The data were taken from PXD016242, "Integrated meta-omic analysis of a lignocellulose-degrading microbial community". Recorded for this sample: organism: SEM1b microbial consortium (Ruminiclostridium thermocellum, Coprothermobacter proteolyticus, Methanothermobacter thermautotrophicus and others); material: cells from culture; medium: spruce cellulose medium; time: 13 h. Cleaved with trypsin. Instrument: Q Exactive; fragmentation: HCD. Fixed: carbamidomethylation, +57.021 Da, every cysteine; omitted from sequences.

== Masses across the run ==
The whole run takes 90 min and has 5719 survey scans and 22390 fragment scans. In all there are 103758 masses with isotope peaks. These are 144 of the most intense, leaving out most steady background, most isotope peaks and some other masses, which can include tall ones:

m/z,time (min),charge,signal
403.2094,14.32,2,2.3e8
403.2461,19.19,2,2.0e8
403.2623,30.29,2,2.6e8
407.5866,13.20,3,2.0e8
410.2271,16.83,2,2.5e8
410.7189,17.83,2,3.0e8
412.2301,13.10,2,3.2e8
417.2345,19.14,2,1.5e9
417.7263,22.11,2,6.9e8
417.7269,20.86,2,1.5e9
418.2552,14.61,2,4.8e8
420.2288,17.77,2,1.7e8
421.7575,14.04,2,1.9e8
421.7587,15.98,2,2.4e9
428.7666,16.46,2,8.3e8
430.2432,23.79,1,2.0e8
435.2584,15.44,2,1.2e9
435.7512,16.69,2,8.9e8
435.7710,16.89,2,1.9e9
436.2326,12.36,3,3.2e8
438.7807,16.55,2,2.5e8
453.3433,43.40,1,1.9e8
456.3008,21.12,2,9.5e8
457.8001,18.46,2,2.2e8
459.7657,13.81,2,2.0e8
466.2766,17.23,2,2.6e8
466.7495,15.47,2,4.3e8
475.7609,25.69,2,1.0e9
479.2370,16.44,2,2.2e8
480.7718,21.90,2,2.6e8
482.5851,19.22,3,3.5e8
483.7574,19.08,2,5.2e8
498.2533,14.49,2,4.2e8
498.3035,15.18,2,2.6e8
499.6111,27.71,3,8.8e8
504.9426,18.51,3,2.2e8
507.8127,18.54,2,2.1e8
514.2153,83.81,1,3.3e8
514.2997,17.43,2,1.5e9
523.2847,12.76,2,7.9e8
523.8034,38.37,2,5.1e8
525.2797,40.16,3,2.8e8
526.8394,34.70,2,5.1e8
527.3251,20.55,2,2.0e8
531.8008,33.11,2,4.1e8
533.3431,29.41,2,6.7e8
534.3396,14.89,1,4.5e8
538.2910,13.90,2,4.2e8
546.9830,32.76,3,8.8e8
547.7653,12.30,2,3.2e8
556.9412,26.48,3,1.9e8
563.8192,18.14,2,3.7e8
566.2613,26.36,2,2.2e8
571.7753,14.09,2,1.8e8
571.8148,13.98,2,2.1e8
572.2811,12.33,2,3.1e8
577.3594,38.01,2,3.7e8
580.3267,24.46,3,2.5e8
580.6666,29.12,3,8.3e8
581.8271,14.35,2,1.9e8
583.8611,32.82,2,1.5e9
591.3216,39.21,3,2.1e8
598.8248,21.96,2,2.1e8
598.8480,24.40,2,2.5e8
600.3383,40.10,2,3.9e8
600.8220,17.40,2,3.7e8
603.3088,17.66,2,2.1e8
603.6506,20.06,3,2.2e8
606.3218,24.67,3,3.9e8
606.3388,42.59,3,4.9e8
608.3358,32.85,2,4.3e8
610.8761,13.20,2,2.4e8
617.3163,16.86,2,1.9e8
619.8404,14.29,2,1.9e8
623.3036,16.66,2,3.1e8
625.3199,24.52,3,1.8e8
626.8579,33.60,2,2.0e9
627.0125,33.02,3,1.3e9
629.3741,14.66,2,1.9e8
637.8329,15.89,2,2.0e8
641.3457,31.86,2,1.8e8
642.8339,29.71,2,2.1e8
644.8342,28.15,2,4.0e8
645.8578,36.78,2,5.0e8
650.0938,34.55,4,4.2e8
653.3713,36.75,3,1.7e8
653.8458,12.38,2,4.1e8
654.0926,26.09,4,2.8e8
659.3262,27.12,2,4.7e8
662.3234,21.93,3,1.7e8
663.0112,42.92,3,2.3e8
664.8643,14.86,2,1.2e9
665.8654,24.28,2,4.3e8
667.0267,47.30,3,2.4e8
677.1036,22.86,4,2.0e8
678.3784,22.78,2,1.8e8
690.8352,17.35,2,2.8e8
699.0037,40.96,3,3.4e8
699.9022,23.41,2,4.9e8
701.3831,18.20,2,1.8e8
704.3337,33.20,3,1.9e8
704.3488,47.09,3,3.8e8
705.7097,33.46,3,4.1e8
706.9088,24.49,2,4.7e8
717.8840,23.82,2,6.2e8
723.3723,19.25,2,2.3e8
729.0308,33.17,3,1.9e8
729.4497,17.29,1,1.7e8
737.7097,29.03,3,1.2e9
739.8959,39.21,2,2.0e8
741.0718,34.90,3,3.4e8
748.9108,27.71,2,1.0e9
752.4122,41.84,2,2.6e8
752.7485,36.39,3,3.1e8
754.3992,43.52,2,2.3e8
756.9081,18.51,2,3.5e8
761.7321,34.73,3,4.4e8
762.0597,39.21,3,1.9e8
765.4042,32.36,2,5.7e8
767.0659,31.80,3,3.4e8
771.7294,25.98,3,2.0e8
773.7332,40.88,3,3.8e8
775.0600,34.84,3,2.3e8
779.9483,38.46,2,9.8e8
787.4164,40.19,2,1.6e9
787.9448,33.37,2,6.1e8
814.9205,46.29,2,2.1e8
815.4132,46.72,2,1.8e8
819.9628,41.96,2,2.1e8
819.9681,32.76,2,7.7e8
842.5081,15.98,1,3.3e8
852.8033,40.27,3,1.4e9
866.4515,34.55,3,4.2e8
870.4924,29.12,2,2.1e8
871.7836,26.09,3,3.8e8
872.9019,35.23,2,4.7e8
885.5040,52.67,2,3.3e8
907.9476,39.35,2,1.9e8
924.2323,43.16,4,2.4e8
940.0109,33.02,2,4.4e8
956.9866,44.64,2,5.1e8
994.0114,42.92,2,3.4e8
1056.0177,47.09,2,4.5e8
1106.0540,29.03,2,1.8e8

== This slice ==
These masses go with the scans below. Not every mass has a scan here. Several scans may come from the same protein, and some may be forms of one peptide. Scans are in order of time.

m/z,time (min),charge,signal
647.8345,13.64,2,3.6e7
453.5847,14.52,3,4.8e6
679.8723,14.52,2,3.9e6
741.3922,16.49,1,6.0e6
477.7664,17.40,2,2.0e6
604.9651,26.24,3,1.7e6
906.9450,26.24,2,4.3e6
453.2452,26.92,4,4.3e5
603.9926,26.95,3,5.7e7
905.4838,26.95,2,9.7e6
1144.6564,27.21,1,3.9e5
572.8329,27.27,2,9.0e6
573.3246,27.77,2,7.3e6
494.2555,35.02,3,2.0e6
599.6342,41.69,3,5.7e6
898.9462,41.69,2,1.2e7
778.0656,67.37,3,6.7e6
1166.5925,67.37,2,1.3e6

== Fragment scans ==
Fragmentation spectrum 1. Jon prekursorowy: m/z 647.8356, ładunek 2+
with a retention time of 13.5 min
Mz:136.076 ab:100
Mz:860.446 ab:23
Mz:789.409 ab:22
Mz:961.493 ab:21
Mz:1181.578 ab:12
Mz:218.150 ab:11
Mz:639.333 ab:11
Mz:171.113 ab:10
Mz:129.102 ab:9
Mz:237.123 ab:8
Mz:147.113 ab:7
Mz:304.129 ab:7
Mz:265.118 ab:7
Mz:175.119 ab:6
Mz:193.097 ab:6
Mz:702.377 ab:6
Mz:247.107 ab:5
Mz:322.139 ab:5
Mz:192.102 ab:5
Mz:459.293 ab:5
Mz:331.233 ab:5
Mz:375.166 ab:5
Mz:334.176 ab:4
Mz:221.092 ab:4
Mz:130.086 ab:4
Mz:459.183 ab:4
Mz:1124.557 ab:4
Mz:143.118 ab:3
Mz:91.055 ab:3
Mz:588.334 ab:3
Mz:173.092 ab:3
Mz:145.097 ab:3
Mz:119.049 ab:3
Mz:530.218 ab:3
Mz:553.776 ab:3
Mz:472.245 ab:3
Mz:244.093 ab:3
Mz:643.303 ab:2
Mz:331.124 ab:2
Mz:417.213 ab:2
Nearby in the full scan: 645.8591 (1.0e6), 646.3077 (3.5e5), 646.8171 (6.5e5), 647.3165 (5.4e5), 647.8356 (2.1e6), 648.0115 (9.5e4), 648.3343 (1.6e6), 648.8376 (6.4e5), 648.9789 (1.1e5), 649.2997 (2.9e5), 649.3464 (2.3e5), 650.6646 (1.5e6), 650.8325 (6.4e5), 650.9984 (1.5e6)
Putative peptide: IGYTASNEQIAK (confidence 0.99)
Peak labels: 129.102 [y1-H2O], 130.086 [y1-NH3], 136.076 [imm(Y)], 143.118 [a2], 145.097 [int TA-CO], 147.113 [y1], 171.113 [b2], 173.092 [int TA], 193.097 [int GY-CO], 218.150 [y2], 221.092 [int GY], 237.123 [int YT-CO], 244.093 [int NE], 247.107 [int YT-H2O], 265.118 [int YT], 304.129 [int GYT-H2O], 322.139 [int GYT], 331.124 [int SNE], 331.233 [y3], 334.176 [b3], 417.213 [b4-H2O], 459.183 [int SNEQ], 459.293 [y4], 472.245 [y9-H2O(2+)], 553.776 [y10-H2O(2+)], 588.334 [y5], 702.377 [y6], 789.409 [y7], 860.446 [y8], 961.493 [y9], 1124.557 [y10], 1181.578 [y11]

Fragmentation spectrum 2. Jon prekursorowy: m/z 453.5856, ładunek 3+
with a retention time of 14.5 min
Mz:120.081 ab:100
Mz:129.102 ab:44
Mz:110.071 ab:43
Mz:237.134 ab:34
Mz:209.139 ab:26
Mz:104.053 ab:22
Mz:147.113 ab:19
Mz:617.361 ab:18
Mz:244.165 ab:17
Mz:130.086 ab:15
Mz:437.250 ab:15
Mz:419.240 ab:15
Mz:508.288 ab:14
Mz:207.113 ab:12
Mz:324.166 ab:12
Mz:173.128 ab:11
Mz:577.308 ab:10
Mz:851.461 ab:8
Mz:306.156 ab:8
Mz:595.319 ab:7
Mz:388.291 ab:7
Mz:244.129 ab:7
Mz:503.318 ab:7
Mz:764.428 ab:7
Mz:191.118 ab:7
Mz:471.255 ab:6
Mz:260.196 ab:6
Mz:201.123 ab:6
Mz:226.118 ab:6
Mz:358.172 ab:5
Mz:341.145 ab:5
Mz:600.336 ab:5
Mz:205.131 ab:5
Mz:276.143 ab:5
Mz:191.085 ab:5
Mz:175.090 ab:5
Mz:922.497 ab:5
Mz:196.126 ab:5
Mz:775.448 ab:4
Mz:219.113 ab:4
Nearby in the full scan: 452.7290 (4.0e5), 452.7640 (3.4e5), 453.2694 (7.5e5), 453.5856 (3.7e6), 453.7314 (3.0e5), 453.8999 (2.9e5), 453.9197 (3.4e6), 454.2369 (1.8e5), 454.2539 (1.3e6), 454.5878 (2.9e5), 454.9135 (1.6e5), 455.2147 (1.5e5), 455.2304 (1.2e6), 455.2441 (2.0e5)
Putative peptide: HVSIASFNDKIK (confidence 0.99)
Peak labels: 110.071 [imm(H)], 120.081 [imm(F)], 129.102 [y1-H2O], 130.086 [y1-NH3], 147.113 [y1], 173.128 [int SI-CO], 201.123 [int SI], 209.139 [a2], 237.134 [b2], 244.129 [int DK], 260.196 [y2], 306.156 [b3-H2O], 324.166 [b3], 358.172 [int NDK], 388.291 [y3], 419.240 [b4-H2O], 437.250 [b4], 471.255 [int NDKI], 503.318 [y4], 508.288 [b5], 577.308 [b6-H2O], 595.319 [b6], 600.336 [y5-NH3], 617.361 [y5], 764.428 [y6], 851.461 [y7], 922.497 [y8]

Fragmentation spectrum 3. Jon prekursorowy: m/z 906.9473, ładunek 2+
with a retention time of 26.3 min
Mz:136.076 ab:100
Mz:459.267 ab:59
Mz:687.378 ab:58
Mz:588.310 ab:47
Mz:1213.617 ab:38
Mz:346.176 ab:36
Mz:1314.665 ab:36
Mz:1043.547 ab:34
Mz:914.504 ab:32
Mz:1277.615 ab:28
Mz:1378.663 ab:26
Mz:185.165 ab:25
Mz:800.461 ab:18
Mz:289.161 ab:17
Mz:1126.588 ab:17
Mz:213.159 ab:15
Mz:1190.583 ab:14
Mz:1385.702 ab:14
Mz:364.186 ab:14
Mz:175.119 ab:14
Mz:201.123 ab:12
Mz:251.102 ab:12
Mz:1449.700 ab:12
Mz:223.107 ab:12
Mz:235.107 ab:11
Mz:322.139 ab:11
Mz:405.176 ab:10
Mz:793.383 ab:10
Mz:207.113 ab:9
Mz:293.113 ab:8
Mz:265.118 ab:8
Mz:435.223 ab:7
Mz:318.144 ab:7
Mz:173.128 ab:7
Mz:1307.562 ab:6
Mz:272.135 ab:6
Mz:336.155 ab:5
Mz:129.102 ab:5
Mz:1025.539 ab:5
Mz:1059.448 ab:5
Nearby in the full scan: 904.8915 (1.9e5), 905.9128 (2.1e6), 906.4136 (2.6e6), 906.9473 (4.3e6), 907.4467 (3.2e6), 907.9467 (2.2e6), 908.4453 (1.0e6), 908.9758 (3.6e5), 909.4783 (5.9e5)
Putative peptide: LSYATSM(ox)ENIVEGLNR (confidence 0.99)
Peak labels: 136.076 [imm(Y)], 173.128 [a2], 175.119 [y1], 185.165 [int IV-CO], 201.123 [b2], 207.113 [int YA-CO], 213.159 [int IV], 223.107 [int SY-CO], 235.107 [int YA], 251.102 [int SY], 272.135 [y2-NH3], 289.161 [y2], 318.144 [int YAT-H2O], 322.139 [int SYA], 336.155 [int YAT], 346.176 [b3-H2O], 364.186 [b3], 435.223 [b4], 459.267 [y4], 588.310 [y5], 687.378 [y6], 800.461 [y7], 914.504 [y8], 1025.539 [y9-H2O], 1043.547 [y9], 1126.588 [y10-CH4SO], 1190.583 [y10], 1213.617 [y11-CH4SO], 1277.615 [y11], 1314.665 [y12-CH4SO], 1378.663 [y12], 1385.702 [y13-CH4SO], 1449.700 [y13]

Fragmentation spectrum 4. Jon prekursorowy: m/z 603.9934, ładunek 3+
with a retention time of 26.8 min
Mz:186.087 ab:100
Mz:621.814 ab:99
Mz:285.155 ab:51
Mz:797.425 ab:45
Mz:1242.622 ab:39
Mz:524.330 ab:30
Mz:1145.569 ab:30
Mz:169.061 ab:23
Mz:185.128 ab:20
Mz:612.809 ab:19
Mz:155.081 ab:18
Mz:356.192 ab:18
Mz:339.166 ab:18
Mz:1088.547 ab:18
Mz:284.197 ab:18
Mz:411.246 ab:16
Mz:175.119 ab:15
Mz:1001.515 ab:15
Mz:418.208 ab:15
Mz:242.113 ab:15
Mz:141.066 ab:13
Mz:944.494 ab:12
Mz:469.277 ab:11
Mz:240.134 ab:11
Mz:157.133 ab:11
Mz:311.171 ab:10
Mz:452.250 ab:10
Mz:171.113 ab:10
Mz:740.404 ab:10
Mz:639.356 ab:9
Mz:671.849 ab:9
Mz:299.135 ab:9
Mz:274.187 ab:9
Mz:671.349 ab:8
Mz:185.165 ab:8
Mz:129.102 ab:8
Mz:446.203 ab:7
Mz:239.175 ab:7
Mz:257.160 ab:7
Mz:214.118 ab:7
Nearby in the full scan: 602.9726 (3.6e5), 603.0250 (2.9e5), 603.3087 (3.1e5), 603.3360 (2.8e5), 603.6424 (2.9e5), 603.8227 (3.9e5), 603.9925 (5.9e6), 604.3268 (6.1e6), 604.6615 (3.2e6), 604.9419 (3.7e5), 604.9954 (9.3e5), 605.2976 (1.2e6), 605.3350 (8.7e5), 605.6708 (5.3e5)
Putative peptide: ANVALVPGSGFGTDIHVR (confidence 0.99)
Peak labels: 155.081 [int PG], 157.133 [int AL-CO], 169.061 [b2-NH3], 171.113 [int VA], 175.119 [y1], 185.128 [int AL], 186.087 [b2], 214.118 [int NV], 242.113 [int PGS], 257.160 [a3], 274.187 [y2], 284.197 [int VAL], 285.155 [b3], 299.135 [int PGSG], 339.166 [b4-NH3], 356.192 [b4], 411.246 [y3], 446.203 [int PGSGF], 452.250 [b5-NH3], 469.277 [b5], 524.330 [y4], 612.809 [y12-H2O(2+)], 621.814 [y12(2+)], 639.356 [y5], 671.349 [y13(2+)], 671.849 [y13(2+)+i], 740.404 [y6], 797.425 [y7], 944.494 [y8], 1001.515 [y9], 1088.547 [y10], 1145.569 [y11], 1242.622 [y12]

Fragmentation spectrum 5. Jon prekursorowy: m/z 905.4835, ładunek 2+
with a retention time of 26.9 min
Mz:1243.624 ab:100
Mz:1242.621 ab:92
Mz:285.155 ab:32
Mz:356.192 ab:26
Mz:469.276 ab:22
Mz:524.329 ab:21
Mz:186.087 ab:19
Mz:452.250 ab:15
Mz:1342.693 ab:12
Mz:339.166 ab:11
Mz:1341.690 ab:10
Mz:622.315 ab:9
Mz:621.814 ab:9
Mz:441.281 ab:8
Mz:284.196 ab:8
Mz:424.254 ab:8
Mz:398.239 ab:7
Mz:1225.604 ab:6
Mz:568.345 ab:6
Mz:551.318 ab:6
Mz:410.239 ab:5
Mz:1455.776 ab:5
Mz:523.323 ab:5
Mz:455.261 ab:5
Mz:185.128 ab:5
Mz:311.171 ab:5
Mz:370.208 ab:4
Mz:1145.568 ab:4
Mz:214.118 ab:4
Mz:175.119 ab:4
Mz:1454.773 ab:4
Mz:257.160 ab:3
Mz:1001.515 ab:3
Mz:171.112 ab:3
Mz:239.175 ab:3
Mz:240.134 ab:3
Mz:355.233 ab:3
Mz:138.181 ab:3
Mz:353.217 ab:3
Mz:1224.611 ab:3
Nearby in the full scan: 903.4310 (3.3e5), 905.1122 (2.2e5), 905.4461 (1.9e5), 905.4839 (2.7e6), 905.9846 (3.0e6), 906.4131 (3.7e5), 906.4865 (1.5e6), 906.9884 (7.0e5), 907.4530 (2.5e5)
The same neutral mass as scan 4, at another charge and at about the same time. The peaks in common include scan 4's b4, b5, y1, y4, y9, y11, y12 and y12(2+).
Putative peptide: ANVALVPGSGFGTDIHVR (confidence 0.98)
Peak labels: 171.112 [int VA], 175.119 [y1], 185.128 [int AL], 186.087 [b2], 214.118 [int NV], 257.160 [a3], 284.196 [int VAL], 285.155 [b3], 339.166 [b4-NH3], 356.192 [b4], 398.239 [int NVAL], 441.281 [a5], 452.250 [b5-NH3], 469.276 [b5], 524.329 [y4], 551.318 [b6-NH3], 568.345 [b6], 621.814 [y12(2+)], 622.315 [y12(2+)+i], 1001.515 [y9], 1145.568 [y11], 1224.611 [y12-H2O], 1225.604 [y12-NH3], 1242.621 [y12], 1243.624 [y12+i], 1341.690 [y13], 1342.693 [y13+i], 1454.773 [y14], 1455.776 [y14+i]

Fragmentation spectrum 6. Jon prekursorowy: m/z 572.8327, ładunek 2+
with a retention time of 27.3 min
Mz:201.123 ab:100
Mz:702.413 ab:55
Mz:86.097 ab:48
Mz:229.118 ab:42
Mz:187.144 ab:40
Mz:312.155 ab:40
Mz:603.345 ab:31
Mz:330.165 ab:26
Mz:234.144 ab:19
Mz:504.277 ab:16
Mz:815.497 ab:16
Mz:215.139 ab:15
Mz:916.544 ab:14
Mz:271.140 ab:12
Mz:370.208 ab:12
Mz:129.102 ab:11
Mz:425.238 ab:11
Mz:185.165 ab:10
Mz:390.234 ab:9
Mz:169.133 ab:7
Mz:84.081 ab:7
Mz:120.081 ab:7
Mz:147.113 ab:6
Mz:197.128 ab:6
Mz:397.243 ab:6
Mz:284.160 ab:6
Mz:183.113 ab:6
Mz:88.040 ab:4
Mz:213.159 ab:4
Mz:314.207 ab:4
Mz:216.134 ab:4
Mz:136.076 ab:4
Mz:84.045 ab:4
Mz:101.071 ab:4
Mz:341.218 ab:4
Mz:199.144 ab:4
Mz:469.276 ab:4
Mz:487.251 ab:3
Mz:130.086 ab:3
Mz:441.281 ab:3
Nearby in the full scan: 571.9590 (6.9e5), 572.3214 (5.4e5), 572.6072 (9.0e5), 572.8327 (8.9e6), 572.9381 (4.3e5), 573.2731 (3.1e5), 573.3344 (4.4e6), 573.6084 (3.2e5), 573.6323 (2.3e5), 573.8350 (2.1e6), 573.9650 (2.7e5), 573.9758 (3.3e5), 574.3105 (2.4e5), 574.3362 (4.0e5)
Putative peptide: DLTIVVNGVSK (confidence 0.99)
Peak labels: 84.081 [imm(K-NH3)], 86.097 [imm(L/I)], 88.040 [a1], 129.102 [y1-H2O], 130.086 [y1-NH3], 147.113 [y1], 185.165 [int IV-CO], 187.144 [int LT-CO], 197.128 [int LT-H2O], 199.144 [int VV], 201.123 [a2], 213.159 [int IV], 215.139 [int LT], 216.134 [y2-H2O], 229.118 [b2], 234.144 [y2], 271.140 [int VNG], 312.155 [b3-H2O], 314.207 [int TIV], 330.165 [b3], 370.208 [int VVNG], 390.234 [y4], 425.238 [b4-H2O], 487.251 [y5-NH3], 504.277 [y5], 603.345 [y6], 702.413 [y7], 815.497 [y8], 916.544 [y9]

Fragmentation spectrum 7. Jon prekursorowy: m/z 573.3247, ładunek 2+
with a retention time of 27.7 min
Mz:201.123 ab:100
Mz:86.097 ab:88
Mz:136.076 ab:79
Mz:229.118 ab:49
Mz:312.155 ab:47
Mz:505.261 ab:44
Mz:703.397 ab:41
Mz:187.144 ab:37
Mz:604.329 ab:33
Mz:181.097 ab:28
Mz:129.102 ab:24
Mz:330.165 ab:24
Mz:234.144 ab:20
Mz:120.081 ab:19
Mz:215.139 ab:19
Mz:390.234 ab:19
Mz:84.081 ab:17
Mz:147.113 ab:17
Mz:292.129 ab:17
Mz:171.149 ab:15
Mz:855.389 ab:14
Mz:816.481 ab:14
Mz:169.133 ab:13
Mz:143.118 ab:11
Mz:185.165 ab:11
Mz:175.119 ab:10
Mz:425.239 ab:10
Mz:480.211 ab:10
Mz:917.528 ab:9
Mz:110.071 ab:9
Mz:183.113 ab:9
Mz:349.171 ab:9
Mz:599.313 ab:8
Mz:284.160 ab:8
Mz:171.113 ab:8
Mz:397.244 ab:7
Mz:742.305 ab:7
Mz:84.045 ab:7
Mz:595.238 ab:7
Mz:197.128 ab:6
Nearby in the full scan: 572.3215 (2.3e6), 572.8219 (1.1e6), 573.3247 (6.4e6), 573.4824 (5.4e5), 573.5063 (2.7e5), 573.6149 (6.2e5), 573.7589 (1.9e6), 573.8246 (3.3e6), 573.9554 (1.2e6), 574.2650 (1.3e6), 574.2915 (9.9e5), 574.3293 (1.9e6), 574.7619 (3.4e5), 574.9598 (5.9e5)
Compared with scan 6, the neutral mass is about 0.98 Da heavier. Shared peaks include scan 6's b2, b3, y1, y2 and y4. Shifted by that mass: that scan's y5 to 505.261, y6 to 604.329, y7 to 703.397, y8 to 816.481, y9 to 917.528.
Putative peptide: DLTIVVN(deam)GVSK (confidence 0.99)
Peak labels: 84.081 [imm(K-NH3)], 86.097 [imm(L/I)], 129.102 [y1-H2O], 147.113 [y1], 187.144 [int LT-CO], 197.128 [int LT-H2O], 201.123 [a2], 215.139 [int LT], 229.118 [b2], 234.144 [y2], 312.155 [b3-H2O], 330.165 [b3], 390.234 [y4], 425.239 [b4-H2O], 505.261 [y5], 604.329 [y6], 703.397 [y7], 816.481 [y8], 917.528 [y9]

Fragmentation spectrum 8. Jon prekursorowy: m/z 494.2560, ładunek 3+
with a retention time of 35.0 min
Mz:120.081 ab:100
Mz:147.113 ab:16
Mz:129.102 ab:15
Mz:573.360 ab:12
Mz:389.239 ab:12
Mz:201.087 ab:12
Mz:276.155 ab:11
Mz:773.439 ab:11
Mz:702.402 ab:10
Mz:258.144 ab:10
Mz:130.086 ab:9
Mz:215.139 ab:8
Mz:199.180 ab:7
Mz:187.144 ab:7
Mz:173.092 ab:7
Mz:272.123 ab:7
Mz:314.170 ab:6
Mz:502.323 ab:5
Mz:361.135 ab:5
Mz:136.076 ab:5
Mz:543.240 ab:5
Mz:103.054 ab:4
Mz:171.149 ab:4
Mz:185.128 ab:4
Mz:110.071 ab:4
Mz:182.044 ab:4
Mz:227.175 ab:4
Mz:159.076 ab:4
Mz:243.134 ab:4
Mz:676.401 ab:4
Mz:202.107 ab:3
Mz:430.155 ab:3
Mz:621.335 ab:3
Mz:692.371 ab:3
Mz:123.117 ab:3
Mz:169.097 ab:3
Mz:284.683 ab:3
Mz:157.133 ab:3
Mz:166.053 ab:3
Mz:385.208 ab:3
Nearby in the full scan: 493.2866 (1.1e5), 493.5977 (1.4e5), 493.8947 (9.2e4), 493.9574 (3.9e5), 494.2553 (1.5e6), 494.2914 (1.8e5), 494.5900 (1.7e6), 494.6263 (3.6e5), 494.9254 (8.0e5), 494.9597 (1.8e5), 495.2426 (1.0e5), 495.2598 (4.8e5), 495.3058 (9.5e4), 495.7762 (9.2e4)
Putative peptide: ITGSDSFAEALLEK (confidence 0.99)
Peak labels: 120.081 [imm(F)], 129.102 [y1-H2O], 130.086 [y1-NH3], 147.113 [y1], 157.133 [int AL-CO], 159.076 [int TG], 173.092 [int AE-CO], 185.128 [int AL], 187.144 [a2], 199.180 [int LL-CO], 201.087 [int AE], 215.139 [b2], 227.175 [int LL], 243.134 [int LE], 258.144 [y2-H2O], 272.123 [int AEA], 276.155 [y2], 314.170 [int EAL], 361.135 [int TGSD], 385.208 [int AEAL], 389.239 [y3], 502.323 [y4], 543.240 [b6-H2O], 573.360 [y5], 702.402 [y6], 773.439 [y7]

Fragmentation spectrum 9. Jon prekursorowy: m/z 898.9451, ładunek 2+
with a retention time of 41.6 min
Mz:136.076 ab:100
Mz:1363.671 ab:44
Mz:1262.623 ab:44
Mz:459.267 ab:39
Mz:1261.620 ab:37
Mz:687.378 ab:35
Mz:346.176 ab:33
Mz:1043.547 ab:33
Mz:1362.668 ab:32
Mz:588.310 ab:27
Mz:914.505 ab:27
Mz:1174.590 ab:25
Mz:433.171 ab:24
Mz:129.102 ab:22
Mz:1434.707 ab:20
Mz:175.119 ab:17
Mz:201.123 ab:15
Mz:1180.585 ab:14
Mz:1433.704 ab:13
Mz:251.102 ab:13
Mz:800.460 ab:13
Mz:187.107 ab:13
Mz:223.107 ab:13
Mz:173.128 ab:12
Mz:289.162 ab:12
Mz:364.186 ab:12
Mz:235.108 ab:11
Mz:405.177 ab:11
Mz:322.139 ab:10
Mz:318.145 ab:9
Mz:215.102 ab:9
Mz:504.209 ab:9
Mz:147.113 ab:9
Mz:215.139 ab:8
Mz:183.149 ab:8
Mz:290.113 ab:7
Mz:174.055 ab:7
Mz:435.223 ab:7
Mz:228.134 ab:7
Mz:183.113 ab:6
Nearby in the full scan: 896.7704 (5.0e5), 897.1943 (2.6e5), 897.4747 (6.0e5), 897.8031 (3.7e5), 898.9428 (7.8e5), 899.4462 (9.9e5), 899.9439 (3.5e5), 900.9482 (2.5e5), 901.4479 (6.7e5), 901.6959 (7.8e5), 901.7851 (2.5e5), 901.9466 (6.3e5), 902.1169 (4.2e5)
Against scan 3, the neutral mass is about 16.00 Da lighter. Shared peaks include that scan's y1, y2, y4, y5, y6, y7, y8 and y9. Moved by the same mass: that scan's y10 to 1174.590, y11 to 1261.620, y12 to 1362.668, y13 to 1433.704.
Putative peptide: LSYATSMENIVEGLNR (confidence 0.99)
Peak labels: 136.076 [imm(Y)], 173.128 [a2], 175.119 [y1], 183.113 [b2-H2O], 201.123 [b2], 223.107 [int SY-CO], 228.134 [int NI], 235.108 [int YA], 251.102 [int SY], 289.162 [y2], 322.139 [int SYA], 346.176 [b3-H2O], 364.186 [b3], 435.223 [b4], 459.267 [y4], 588.310 [y5], 687.378 [y6], 800.460 [y7], 914.505 [y8], 1043.547 [y9], 1174.590 [y10], 1261.620 [y11], 1262.623 [y11+i], 1362.668 [y12], 1363.671 [y12+i], 1433.704 [y13], 1434.707 [y13+i]

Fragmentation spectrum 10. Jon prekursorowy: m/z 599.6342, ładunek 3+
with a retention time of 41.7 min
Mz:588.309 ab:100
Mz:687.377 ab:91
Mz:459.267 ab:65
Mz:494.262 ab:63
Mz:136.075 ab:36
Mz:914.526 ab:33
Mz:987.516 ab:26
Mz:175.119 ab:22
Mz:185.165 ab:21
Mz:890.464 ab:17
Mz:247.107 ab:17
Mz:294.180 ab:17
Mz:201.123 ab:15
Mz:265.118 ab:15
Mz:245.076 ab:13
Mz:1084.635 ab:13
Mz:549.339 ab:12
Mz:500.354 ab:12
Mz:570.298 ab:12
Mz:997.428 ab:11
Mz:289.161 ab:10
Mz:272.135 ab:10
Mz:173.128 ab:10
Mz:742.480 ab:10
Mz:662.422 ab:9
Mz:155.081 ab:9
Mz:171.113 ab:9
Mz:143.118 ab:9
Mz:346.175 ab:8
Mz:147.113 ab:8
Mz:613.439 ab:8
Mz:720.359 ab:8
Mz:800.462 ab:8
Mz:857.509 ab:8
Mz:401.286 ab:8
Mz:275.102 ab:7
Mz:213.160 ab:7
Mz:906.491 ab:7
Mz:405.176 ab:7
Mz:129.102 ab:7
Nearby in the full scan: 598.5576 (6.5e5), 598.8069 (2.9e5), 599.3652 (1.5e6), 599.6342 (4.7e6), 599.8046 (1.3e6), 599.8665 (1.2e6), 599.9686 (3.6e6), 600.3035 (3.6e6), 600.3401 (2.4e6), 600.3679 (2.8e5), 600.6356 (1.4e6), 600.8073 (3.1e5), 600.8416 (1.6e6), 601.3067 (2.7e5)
Same neutral mass as scan 9, at another charge and at about the same time. Recurring here: that scan's b2, y1, y2, y4, y5, y6 and y7.
Putative peptide: LSYATSMENIVEGLNR (confidence 0.90)
Peak labels: 136.075 [imm(Y)], 143.118 [int GL-CO], 171.113 [int GL], 173.128 [a2], 175.119 [y1], 185.165 [int IV-CO], 201.123 [b2], 213.160 [int IV], 272.135 [y2-NH3], 289.161 [y2], 346.175 [b3-H2O], 459.267 [y4], 570.298 [y5-H2O], 588.309 [y5], 687.377 [y6], 800.462 [y7], 997.428 [b9]

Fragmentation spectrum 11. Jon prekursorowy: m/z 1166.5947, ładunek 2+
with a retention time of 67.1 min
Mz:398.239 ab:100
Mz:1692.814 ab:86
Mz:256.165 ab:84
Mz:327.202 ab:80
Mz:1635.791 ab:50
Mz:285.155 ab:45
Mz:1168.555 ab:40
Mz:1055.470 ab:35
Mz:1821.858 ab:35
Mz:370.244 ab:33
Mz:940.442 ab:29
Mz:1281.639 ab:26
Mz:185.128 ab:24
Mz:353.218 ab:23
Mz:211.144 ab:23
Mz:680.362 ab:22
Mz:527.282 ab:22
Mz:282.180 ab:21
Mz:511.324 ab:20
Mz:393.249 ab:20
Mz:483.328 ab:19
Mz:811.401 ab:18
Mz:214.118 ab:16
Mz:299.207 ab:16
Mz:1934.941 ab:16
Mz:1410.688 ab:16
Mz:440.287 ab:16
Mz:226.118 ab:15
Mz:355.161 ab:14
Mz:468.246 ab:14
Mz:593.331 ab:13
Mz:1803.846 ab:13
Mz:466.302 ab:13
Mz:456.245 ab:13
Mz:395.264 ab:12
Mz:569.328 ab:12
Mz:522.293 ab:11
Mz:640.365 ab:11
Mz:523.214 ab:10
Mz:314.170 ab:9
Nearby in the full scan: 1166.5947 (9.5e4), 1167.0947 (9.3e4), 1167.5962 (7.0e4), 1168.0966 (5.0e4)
Putative peptide: AALAALEGPQEIIDEMSAEFVK (confidence 0.99)
Peak labels: 185.128 [int AL], 226.118 [int PQ], 256.165 [b3], 299.207 [a4], 314.170 [int ALE], 327.202 [b4], 355.161 [int PQE], 370.244 [a5], 393.249 [y3], 398.239 [b5], 468.246 [int PQEI], 483.328 [a6], 511.324 [b6], 522.293 [y4], 593.331 [y5], 640.365 [b7], 680.362 [y6], 811.401 [y7], 940.442 [y8], 1055.470 [y9], 1168.555 [y10], 1281.639 [y11], 1410.688 [y12], 1635.791 [y14], 1692.814 [y15], 1803.846 [y16-H2O], 1821.858 [y16], 1934.941 [y17]

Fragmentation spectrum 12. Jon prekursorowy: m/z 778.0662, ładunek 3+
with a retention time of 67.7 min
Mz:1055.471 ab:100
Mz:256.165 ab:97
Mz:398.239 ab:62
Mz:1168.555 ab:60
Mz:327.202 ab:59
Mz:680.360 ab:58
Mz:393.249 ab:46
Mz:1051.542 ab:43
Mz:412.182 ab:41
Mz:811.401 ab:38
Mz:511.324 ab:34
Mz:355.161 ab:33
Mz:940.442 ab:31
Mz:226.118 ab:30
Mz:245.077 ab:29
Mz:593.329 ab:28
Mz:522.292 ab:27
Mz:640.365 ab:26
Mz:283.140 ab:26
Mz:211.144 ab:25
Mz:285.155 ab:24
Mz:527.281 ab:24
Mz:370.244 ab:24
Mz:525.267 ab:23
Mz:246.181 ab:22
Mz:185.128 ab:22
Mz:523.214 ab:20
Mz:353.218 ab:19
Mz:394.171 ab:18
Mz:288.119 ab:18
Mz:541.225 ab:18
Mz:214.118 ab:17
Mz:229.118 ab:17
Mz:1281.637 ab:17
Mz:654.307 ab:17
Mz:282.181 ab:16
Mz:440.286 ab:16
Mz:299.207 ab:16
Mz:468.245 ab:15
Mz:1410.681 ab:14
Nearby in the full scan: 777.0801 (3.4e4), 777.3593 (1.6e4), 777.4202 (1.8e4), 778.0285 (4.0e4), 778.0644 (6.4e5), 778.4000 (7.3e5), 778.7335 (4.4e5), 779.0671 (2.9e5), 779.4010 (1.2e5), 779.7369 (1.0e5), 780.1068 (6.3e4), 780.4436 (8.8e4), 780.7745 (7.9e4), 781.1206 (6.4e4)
Same neutral mass as scan 11, in a different charge state. Shared peaks include that scan's y5, y6, y7, y8, y9, y10, y11 and y12.
Putative peptide: AALAALEGPQEIIDEMSAEFVK (confidence 0.99)
Peak labels: 185.128 [int AL], 226.118 [int PQ], 229.118 [int ID], 245.077 [int DE], 246.181 [y2], 256.165 [b3], 283.140 [int GPQ], 288.119 [int SAE], 299.207 [a4], 327.202 [b4], 355.161 [int PQE], 370.244 [a5], 393.249 [y3], 398.239 [b5], 412.182 [int EGPQ], 468.245 [int PQEI], 511.324 [b6], 522.292 [y4], 593.329 [y5], 640.365 [b7], 680.360 [y6], 811.401 [y7], 940.442 [y8], 1051.542 [b11], 1055.471 [y9], 1168.555 [y10], 1281.637 [y11], 1410.681 [y12]

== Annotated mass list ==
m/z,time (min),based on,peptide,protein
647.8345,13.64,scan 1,IGYTASNEQIAK,Aminotransferase (A3DDG1)
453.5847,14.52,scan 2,HVSIASFNDKIK,Aminotransferase (A3DDG1)
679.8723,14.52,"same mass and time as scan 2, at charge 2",HVSIASFNDKIK,Aminotransferase (A3DDG1)
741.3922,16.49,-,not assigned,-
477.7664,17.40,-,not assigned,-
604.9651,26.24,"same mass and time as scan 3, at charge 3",LSYATSM(ox)ENIVEGLNR,Aminotransferase (A3DDG1)
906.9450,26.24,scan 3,LSYATSM(ox)ENIVEGLNR,Aminotransferase (A3DDG1)
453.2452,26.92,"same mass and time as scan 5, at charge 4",ANVALVPGSGFGTDIHVR,Aminotransferase (A3DDG1)
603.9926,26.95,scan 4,ANVALVPGSGFGTDIHVR,Aminotransferase (A3DDG1)
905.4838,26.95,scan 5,ANVALVPGSGFGTDIHVR,Aminotransferase (A3DDG1)
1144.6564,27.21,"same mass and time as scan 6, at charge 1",DLTIVVNGVSK,Aminotransferase (A3DDG1)
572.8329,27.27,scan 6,DLTIVVNGVSK,Aminotransferase (A3DDG1)
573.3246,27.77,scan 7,DLTIVVN(deam)GVSK,Aminotransferase (A3DDG1)
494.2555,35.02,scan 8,ITGSDSFAEALLEK,Aminotransferase (A3DDG1)
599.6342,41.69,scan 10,LSYATSMENIVEGLNR,Aminotransferase (A3DDG1)
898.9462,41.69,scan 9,LSYATSMENIVEGLNR,Aminotransferase (A3DDG1)
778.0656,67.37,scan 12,AALAALEGPQEIIDEMSAEFVK,Aminotransferase (A3DDG1)
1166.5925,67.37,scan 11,AALAALEGPQEIIDEMSAEFVK,Aminotransferase (A3DDG1)

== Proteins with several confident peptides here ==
- Scans 1, 2, 3, 4, 5, 6, 7, 8, 9, 10, 11 and 12: 7 peptides of Aminotransferase (Cthe_0755, A3DDG1, Acetivibrio thermocellus). These scans cover residues 215-237, 246-257, 277-298 and 341-388 of its 395 residues.